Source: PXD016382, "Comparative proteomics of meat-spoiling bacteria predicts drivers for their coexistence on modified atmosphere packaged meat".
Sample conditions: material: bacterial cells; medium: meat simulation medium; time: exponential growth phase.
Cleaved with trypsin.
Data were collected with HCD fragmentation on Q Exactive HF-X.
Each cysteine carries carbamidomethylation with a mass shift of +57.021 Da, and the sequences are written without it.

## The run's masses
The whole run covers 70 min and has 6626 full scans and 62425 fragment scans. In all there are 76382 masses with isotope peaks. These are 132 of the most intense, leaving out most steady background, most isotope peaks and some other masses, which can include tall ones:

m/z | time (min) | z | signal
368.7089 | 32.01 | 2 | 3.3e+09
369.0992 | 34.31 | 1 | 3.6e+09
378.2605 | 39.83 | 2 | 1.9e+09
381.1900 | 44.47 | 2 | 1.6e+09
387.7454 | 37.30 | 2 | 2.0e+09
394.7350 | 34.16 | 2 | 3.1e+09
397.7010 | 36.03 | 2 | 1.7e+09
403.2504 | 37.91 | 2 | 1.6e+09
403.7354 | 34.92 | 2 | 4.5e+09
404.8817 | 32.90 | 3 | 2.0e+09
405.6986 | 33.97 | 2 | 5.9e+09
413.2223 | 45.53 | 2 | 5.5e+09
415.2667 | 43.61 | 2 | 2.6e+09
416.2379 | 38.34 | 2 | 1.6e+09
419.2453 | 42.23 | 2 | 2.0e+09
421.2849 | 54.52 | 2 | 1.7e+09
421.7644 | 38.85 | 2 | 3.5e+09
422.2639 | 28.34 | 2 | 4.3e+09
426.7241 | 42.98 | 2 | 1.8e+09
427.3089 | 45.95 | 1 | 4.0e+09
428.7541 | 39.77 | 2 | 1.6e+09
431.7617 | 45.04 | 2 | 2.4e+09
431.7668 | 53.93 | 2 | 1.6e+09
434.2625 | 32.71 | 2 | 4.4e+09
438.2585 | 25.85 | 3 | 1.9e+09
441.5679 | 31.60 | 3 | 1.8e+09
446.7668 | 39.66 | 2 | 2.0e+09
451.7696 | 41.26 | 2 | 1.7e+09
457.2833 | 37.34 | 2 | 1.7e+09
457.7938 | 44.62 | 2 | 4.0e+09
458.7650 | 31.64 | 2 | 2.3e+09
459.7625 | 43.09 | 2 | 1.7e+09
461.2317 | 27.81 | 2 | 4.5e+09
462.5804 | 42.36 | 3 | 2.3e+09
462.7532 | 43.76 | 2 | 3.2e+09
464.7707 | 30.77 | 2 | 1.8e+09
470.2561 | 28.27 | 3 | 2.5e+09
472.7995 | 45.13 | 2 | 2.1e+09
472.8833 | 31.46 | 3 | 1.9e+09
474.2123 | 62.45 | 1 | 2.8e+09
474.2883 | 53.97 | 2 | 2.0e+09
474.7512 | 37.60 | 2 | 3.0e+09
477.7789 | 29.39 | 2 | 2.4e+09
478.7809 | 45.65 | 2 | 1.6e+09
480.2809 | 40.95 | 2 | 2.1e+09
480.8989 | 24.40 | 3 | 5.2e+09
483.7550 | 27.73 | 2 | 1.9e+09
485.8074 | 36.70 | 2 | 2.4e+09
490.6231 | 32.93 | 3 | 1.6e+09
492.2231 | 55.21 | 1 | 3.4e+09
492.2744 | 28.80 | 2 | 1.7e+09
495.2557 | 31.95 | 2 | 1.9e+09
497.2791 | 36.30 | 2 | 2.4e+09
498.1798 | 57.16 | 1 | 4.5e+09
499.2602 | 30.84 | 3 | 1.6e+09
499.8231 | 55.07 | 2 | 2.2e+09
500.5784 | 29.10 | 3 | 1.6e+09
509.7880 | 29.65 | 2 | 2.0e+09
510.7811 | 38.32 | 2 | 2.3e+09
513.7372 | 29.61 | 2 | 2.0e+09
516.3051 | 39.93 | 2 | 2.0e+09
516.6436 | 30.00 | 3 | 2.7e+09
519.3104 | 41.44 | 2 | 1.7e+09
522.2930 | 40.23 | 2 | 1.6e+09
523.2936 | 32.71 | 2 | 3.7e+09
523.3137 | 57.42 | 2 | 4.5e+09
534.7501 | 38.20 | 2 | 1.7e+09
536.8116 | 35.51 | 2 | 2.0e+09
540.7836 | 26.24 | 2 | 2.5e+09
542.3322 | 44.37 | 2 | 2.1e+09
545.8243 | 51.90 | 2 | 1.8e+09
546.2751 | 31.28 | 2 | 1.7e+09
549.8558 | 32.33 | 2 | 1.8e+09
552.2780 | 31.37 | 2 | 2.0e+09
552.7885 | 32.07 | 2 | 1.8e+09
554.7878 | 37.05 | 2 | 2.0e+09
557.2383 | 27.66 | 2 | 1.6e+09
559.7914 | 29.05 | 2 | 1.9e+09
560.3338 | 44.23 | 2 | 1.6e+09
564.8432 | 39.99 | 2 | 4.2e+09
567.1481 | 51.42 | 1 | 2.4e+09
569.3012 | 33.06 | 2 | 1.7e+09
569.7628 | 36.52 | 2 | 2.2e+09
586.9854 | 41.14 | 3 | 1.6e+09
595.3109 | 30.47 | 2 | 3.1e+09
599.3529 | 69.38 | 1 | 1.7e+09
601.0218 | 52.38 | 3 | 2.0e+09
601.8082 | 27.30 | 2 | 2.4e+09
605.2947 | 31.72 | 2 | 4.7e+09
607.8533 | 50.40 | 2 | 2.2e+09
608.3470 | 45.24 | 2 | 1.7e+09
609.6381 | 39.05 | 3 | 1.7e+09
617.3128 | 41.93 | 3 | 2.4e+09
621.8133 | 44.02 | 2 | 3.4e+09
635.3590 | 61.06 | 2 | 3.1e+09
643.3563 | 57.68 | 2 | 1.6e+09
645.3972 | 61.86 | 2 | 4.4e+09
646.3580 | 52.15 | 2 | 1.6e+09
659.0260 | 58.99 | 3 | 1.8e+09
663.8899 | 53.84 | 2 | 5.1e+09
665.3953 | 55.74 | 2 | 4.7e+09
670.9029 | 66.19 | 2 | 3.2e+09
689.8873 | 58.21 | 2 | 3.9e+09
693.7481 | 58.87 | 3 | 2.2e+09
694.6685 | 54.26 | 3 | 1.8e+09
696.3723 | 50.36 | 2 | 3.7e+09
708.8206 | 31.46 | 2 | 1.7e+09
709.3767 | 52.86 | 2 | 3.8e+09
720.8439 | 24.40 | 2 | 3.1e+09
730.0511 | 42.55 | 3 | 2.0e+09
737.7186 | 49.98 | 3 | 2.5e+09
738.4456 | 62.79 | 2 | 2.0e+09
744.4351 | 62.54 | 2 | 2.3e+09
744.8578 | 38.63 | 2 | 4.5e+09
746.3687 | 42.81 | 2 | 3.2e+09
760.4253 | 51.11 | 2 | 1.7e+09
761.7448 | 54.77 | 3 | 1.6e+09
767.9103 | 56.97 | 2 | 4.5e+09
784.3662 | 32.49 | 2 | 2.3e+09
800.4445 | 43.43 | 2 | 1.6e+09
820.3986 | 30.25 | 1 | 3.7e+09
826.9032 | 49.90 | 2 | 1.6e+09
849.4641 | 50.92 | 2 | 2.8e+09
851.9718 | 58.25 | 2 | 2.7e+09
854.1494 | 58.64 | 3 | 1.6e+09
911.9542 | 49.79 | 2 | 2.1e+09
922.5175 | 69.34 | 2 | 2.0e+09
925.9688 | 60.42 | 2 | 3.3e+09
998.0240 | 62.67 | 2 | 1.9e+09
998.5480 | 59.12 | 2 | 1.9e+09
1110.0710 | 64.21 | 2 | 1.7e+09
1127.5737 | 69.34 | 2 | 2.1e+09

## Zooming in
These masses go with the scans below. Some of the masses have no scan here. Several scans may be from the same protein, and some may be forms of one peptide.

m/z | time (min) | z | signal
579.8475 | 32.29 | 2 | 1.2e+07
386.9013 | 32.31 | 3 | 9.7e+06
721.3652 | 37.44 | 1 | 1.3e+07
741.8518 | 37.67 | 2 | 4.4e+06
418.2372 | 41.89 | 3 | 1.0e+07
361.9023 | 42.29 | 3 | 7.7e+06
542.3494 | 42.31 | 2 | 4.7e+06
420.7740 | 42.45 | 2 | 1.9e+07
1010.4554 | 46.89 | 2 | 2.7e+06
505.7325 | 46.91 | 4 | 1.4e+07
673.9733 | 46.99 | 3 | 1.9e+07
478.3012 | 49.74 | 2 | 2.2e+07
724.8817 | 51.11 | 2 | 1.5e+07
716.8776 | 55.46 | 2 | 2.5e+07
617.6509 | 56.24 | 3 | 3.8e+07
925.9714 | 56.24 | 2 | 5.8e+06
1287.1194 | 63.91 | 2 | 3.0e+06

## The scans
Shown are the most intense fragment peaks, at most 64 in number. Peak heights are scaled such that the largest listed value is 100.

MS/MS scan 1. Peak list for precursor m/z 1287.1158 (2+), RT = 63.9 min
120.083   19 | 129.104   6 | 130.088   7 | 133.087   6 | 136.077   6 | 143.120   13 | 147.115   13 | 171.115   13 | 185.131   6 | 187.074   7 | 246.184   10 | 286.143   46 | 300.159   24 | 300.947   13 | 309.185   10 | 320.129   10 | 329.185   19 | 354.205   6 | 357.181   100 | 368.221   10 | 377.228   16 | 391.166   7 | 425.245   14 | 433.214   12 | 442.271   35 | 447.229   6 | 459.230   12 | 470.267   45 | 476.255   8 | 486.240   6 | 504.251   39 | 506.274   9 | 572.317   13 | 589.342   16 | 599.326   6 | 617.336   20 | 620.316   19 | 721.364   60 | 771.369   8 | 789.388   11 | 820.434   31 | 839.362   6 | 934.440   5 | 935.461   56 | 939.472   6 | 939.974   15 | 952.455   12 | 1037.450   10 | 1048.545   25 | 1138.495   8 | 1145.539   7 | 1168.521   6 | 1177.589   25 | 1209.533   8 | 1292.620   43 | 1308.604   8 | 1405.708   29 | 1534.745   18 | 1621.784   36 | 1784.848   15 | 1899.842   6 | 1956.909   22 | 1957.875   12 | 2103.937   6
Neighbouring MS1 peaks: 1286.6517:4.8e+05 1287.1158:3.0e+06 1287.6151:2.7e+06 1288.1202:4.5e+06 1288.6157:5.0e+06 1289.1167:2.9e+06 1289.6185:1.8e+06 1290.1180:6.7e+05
Best candidate: GIDALFGDYSELDEIDVTNEMVK (0.99)
Peak labels:
147.115: y1
246.184: y2
377.228: y3
506.274: y4
620.316: y5
721.364: y6
820.434: y7
935.461: y8
1048.545: y9
1177.589: y10
1292.620: y11
1405.708: y12
1534.745: y13
1621.784: y14
1784.848: y15
1956.909: y17
171.115: b2
286.143: b3
357.181: b4
470.267: b5
617.336: b6
789.388: b8
952.455: b9
1168.521: b11
129.104: y1-18
130.088: y1-17
599.326: b6-18
771.369: b8-18
934.440: b9-18
143.120: a2
329.185: a4
442.271: a5
589.342: a6
185.131: int. AL
187.074: int. DA
300.159: int. IDA
320.129: int. FGD
433.214: int. LFGD
447.229: int. DALF
120.083: Imm-F
136.077: Imm-Y

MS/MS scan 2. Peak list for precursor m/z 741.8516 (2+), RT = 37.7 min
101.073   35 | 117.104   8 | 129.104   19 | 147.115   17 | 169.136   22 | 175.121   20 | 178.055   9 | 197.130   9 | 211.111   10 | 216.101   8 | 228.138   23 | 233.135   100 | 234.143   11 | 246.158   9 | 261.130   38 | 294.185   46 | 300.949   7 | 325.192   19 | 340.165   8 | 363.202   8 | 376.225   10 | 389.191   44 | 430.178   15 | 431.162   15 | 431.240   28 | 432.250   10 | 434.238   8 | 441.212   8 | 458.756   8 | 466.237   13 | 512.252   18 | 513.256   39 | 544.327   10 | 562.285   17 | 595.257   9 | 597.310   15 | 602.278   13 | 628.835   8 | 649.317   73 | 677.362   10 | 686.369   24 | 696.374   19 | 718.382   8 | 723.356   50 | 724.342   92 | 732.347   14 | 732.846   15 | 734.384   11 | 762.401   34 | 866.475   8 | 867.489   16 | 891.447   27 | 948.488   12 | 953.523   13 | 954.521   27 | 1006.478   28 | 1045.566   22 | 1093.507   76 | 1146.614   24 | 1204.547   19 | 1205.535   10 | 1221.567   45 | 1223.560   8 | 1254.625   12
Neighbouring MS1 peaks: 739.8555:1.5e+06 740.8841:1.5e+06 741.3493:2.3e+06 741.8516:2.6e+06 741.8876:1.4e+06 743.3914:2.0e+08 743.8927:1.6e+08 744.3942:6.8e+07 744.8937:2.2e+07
Best candidate: M[Oxidation]LQSDEISMGQAR at M+1 (0.99)
Peak labels:
175.121: y1
246.158: y2
431.240: y4
562.285: y5
649.317: y6
762.401: y7
891.447: y8
1006.478: y9
1093.507: y10
1221.567: y11
261.130: b2
389.191: b3
1204.547: y11-17
602.278: y11-18^2
197.130: b2-64
325.192: b3-64
233.135: a2
732.347: prec-18^2
216.101: int. QS
101.073: Imm-Q
732.846: prec-18^2 isotope

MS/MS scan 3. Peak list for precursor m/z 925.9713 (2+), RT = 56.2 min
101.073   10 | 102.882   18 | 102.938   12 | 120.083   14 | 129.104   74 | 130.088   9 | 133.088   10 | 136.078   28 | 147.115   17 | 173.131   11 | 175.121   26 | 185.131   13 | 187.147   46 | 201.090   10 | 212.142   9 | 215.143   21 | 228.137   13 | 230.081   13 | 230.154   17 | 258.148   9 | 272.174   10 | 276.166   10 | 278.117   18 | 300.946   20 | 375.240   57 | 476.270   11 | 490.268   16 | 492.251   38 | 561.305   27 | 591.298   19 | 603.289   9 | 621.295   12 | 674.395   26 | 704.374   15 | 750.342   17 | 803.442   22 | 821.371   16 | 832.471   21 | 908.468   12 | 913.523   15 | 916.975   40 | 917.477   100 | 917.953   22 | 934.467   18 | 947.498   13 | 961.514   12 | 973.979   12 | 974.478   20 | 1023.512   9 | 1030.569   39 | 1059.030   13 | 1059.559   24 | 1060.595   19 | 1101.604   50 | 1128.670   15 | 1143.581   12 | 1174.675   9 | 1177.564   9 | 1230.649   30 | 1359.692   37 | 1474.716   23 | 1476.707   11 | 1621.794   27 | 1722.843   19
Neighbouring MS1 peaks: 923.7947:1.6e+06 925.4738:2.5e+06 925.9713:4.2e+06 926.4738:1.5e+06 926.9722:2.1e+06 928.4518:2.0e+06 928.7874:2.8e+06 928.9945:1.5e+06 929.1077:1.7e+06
Best candidate: KTFDEEALNELADSIR (0.99)
Peak labels:
175.121: y1
375.240: y3
490.268: y4
561.305: y5
674.395: y6
803.442: y7
917.477: y8
1030.569: y9
1101.604: y10
1230.649: y11
1359.692: y12
1474.716: y13
1621.794: y14
1722.843: y15
230.154: b2
492.251: b4
621.295: b5
750.342: b6
821.371: b7
934.467: b8
1177.564: b10
1476.707: b13
212.142: b2-18
603.289: b5-18
916.975: prec-18^2
185.131: int. AL
201.090: int. EA
228.137: int. LN
120.083: Imm-F

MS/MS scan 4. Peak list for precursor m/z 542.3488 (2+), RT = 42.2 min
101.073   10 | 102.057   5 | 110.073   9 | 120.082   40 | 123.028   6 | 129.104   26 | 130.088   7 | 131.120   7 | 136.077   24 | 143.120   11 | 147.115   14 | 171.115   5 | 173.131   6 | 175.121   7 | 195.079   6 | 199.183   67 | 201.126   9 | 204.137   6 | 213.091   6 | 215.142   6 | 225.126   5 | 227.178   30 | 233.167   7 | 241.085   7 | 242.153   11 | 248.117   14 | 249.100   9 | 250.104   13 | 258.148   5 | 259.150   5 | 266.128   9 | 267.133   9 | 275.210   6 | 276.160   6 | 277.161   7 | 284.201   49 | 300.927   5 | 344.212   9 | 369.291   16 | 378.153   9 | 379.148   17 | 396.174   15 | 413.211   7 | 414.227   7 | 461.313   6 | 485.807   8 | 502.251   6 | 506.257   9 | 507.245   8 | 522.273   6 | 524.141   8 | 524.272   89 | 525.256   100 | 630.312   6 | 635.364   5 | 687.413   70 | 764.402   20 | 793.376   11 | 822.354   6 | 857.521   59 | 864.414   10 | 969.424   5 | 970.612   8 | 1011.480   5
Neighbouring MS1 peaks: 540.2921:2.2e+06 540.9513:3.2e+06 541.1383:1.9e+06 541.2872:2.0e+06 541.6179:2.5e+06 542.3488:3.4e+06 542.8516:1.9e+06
Best candidate: LLGLPESVKK (0.99)
Peak labels:
147.115: y1
275.210: y2
461.313: y4
687.413: y6
344.212: y6^2
857.521: y8
970.612: y9
485.807: y9^2
227.178: b2
284.201: b3
129.104: y1-18
130.088: y1-17
199.183: a2
413.211: int. PESV
102.057: Imm-E

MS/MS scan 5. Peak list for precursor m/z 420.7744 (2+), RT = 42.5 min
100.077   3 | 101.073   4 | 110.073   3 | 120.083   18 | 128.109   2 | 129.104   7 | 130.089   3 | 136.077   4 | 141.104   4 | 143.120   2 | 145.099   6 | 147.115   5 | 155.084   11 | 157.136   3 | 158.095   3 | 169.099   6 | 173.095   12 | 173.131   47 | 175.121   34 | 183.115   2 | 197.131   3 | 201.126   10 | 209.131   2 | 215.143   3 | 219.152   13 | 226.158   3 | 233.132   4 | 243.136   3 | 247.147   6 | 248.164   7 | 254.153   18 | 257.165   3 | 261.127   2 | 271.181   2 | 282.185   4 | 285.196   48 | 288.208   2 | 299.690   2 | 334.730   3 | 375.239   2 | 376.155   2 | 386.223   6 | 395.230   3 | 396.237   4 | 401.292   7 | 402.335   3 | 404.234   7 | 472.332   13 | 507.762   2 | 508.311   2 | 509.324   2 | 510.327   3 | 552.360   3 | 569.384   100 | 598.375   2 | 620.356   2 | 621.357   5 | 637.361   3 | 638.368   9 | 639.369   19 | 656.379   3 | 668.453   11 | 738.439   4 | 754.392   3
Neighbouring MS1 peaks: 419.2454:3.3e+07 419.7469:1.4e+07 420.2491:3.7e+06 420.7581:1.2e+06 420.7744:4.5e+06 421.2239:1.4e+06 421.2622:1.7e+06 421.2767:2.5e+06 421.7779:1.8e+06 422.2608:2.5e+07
Best candidate: ATVPAIIR (0.99)
Peak labels:
175.121: y1
288.208: y2
401.292: y3
472.332: y4
569.384: y5
285.196: y5^2
668.453: y6
334.730: y6^2
173.095: b2
158.095: y1-17
271.181: y2-17
552.360: y5-17
155.084: b2-18
254.153: b3-18
145.099: a2
141.104: int. PA-28
169.099: int. PA
173.131: int. TV-28
183.115: int. TV-18
197.131: int. VP
201.126: int. TV
282.185: int. PAI

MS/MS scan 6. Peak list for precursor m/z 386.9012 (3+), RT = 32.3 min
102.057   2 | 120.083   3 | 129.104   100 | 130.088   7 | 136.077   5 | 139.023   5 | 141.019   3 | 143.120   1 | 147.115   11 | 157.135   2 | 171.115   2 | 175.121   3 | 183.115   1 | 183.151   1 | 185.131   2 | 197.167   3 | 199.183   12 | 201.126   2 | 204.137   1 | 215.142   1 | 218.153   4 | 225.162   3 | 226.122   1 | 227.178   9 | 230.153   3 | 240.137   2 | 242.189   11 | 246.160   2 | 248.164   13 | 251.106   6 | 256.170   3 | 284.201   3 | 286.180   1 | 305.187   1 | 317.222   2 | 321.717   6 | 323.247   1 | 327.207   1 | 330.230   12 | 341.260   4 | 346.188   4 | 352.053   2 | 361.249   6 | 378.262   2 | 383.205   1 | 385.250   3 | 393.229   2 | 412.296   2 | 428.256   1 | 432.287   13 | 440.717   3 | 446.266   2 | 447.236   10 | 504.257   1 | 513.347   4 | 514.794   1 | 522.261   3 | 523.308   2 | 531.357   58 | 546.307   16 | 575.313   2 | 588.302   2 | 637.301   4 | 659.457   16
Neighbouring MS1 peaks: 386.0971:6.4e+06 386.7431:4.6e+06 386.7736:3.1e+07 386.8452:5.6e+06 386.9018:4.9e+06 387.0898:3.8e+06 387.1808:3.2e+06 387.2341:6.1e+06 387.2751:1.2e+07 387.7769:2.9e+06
Best candidate: LKLTQEEVAK (0.90)
Peak labels:
147.115: y1
218.153: y2
317.222: y3
446.266: y4
575.313: y5
523.308: y9^2
242.189: b2
129.104: y1-18
130.088: y1-17
201.126: y2-17
428.256: y4-18
514.794: y9-17^2
225.162: b2-17
102.057: Imm-E
Apparently also in the isolation window: LKVALTK (2+, m/z 386.77): y2 248.164, b3 341.260, y3 361.249, b4 412.296, y4 432.287, y5 531.357, y6 659.457

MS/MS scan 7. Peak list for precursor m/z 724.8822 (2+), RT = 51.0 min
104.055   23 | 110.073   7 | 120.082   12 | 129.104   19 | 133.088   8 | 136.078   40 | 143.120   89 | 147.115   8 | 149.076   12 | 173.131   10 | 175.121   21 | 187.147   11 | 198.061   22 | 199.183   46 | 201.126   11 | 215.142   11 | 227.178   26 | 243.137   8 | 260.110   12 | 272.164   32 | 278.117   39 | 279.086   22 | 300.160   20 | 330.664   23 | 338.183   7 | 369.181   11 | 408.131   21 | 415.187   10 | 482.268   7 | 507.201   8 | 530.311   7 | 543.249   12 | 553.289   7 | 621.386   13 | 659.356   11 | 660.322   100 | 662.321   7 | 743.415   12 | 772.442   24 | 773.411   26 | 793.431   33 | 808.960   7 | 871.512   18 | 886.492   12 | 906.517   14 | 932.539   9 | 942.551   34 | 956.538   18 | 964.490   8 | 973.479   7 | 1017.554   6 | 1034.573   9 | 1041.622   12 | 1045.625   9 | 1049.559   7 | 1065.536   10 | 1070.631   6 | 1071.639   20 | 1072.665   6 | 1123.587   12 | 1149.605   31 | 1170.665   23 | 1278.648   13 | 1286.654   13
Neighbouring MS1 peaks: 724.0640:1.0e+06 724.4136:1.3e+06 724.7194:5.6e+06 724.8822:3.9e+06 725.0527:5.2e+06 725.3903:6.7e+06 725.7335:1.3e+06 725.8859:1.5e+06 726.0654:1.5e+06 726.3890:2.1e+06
Best candidate: MM[Oxidation]EVAVLENLQR (0.45) / M[Oxidation]MEVAVLENLQR (0.45)
Peak labels for the first candidate:
175.121: y1
530.311: y4
659.356: y5
772.442: y6
871.512: y7
942.551: y8
1041.622: y9
1170.665: y10
279.086: b2
408.131: b3
507.201: b4
104.055: Imm-M

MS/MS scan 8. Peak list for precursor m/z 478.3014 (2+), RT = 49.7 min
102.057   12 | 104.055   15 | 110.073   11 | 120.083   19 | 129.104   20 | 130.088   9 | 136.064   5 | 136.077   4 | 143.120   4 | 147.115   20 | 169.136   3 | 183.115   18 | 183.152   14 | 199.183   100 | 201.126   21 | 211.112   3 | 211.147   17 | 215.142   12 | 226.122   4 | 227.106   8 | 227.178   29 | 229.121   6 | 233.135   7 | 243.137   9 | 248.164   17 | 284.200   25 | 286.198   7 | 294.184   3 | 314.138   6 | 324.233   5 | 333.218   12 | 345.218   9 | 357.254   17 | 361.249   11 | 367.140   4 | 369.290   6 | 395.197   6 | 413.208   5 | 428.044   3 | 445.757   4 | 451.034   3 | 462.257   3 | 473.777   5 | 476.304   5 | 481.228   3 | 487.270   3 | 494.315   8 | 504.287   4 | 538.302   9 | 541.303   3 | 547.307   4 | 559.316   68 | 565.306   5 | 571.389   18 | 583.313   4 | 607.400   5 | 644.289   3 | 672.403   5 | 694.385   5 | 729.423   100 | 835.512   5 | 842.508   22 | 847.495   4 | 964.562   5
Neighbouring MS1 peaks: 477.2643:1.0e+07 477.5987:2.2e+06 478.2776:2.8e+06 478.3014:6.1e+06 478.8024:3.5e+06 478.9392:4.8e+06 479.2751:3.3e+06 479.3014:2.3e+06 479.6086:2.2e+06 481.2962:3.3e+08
Compared with scan 4, the neutral mass is about 128.09 Da lighter. Recurring here: that scan's b2, b3 and y1. Shifted by that mass: that scan's y4 to 333.218 (y3 here), y6 to 559.316 (y5 here), y8 to 729.423 (y7 here), y9 to 842.508 (y8 here).
Best candidate: LLGLPESVK (0.99)
Peak labels:
147.115: y1
333.218: y3
462.257: y4
559.316: y5
672.403: y6
729.423: y7
842.508: y8
227.178: b2
284.200: b3
129.104: y1-18
130.088: y1-17
541.303: y5-18
199.183: a2
183.152: int. LP-28
211.147: int. LP
227.106: int. PE
314.138: int. PES
413.208: int. PESV
102.057: Imm-E
Apparently also in the isolation window: EVLEEDLIHPLK (3+, m/z 478.94): b2 229.121, y3 357.254, y4 494.315, y5 607.400, y7 835.512, y8 964.562

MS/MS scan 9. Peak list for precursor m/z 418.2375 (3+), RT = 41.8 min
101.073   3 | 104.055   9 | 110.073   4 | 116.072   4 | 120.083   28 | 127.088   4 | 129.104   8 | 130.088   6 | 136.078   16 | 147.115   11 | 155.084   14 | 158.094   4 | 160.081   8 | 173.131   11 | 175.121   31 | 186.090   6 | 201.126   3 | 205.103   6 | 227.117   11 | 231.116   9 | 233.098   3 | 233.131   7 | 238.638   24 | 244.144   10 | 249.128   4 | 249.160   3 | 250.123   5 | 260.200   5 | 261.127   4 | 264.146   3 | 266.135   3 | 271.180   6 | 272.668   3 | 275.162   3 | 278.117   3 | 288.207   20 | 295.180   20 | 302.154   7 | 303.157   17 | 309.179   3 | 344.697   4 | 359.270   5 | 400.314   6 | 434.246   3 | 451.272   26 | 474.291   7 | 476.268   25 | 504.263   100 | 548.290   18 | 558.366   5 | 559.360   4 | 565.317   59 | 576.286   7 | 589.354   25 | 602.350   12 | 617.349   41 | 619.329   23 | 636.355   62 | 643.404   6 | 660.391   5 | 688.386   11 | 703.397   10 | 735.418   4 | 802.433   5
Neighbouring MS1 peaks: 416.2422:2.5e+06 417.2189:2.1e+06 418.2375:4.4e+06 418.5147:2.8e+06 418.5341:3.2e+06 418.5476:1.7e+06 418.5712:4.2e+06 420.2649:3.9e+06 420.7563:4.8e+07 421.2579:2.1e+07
Best candidate: SRPYIANYLR (0.99)
Peak labels:
175.121: y1
288.207: y2
451.272: y3
565.317: y4
636.355: y5
244.144: b2
504.263: b4
617.349: b5
309.179: b5^2
688.386: b6
344.697: b6^2
802.433: b7
158.094: y1-17
271.180: y2-17
434.246: y3-17
548.290: y4-17
619.329: y5-17
227.117: b2-17
476.268: a4
589.354: a5
660.391: a6
186.090: int. AN
233.131: int. PY-28
250.123: int. NY-28
261.127: int. PY
278.117: int. NY
136.078: Imm-Y

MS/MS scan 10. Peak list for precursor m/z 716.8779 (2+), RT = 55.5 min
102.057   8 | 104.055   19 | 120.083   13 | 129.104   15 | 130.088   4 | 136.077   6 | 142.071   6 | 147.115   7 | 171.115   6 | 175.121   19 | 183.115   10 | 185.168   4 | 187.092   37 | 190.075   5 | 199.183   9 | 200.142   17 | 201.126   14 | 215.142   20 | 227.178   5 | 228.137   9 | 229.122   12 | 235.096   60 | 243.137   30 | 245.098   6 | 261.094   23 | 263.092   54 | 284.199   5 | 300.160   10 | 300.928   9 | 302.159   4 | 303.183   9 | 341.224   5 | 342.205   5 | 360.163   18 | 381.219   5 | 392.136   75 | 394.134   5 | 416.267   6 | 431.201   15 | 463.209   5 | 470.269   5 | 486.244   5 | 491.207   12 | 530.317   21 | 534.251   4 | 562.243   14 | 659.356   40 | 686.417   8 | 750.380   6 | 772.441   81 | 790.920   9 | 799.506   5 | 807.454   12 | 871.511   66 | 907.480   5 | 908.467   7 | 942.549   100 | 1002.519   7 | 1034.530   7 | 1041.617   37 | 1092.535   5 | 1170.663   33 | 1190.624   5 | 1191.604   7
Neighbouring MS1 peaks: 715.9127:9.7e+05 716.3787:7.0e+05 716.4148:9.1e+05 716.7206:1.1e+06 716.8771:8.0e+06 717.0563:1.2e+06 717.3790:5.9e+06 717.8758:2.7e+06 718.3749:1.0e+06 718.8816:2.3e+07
Best candidate: MMEVAVLENLQR (0.99)
Peak labels:
175.121: y1
303.183: y2
416.267: y3
530.317: y4
659.356: y5
772.441: y6
871.511: y7
942.549: y8
1041.617: y9
1170.663: y10
263.092: b2
392.136: b3
491.207: b4
562.243: b5
235.096: a2
463.209: a4
534.251: a5
171.115: int. VA
200.142: int. NL-28
201.126: int. EV-28
215.142: int. LE-28
228.137: int. NL
229.122: int. EV
243.137: int. LE
261.094: int. ME
284.199: int. AVL
300.160: int. EVA
342.205: int. VLE
360.163: int. MEV
431.201: int. MEVA
470.269: int. LENL
102.057: Imm-E
104.055: Imm-M

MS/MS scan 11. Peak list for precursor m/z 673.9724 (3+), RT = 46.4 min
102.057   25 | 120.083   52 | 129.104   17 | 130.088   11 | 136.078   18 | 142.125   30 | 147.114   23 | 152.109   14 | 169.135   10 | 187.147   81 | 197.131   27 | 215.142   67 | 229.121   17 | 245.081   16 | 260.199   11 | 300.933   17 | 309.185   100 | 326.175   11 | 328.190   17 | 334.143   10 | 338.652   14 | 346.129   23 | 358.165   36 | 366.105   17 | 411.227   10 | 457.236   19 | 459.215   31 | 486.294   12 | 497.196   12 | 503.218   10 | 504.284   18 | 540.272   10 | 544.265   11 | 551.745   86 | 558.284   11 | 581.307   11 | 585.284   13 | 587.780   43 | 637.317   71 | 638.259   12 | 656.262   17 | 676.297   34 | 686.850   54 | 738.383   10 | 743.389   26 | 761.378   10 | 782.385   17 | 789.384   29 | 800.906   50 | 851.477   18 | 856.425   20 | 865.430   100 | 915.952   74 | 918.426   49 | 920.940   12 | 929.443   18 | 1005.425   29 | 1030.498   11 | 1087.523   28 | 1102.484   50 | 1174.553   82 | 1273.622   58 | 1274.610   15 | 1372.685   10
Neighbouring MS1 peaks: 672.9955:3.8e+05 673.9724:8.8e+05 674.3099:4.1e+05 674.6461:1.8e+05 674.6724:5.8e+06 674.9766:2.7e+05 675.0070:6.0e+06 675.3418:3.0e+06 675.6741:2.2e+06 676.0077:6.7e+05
Best candidate: EDLTSLEEAEAYDM[Oxidation]LM[Oxidation]K (0.90)
Peak labels:
147.114: y1
245.081: b2
358.165: b3
459.215: b4
130.088: y1-17
102.057: a1
136.078: Imm-Y

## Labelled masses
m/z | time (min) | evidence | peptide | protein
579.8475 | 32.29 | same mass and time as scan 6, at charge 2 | LKLTQEEVAK | ParB/RepB/Spo0J family partition protein (A0AAW9K135)
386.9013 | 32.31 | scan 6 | LKLTQEEVAK | ParB/RepB/Spo0J family partition protein (A0AAW9K135)
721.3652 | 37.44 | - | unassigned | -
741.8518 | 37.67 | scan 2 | M[Oxidation]LQSDEISMGQAR at M+1 | ParB/RepB/Spo0J family partition protein (A0AAW9K135)
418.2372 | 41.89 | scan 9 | SRPYIANYLR | ParB/RepB/Spo0J family partition protein (A0AAW9K135)
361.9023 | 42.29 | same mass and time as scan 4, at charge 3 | LLGLPESVKK | ParB/RepB/Spo0J family partition protein (A0AAW9K135)
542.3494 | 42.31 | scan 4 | LLGLPESVKK | ParB/RepB/Spo0J family partition protein (A0AAW9K135)
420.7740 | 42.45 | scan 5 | ATVPAIIR | ParB/RepB/Spo0J family partition protein (A0AAW9K135)
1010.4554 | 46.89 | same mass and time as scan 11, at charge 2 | EDLTSLEEAEAYDM[Oxidation]LM[Oxidation]K | ParB/RepB/Spo0J family partition protein (A0AAW9K135)
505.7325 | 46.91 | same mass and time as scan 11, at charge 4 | EDLTSLEEAEAYDM[Oxidation]LM[Oxidation]K | ParB/RepB/Spo0J family partition protein (A0AAW9K135)
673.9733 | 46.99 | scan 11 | EDLTSLEEAEAYDM[Oxidation]LM[Oxidation]K | ParB/RepB/Spo0J family partition protein (A0AAW9K135)
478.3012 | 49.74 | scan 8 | LLGLPESVK | ParB/RepB/Spo0J family partition protein (A0AAW9K135)
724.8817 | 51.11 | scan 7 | MM[Oxidation]EVAVLENLQR (site uncertain) | ParB/RepB/Spo0J family partition protein (A0AAW9K135)
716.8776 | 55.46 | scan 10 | MMEVAVLENLQR | ParB/RepB/Spo0J family partition protein (A0AAW9K135)
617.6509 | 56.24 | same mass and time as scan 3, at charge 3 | KTFDEEALNELADSIR | ParB/RepB/Spo0J family partition protein (A0AAW9K135)
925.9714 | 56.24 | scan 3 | KTFDEEALNELADSIR | ParB/RepB/Spo0J family partition protein (A0AAW9K135)
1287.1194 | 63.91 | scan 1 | GIDALFGDYSELDEIDVTNEMVK | ParB/RepB/Spo0J family partition protein (A0AAW9K135)

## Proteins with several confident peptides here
- Scans 1, 2, 3, 4, 5, 6, 7, 8, 9, 10 and 11: 10 peptides of ParB/RepB/Spo0J family partition protein (RAK27_13050, A0AAW9K135). These scans cover residues 12-34, 50-65, 101-108, 115-143, 145-154 and 159-191 of its 297 residues.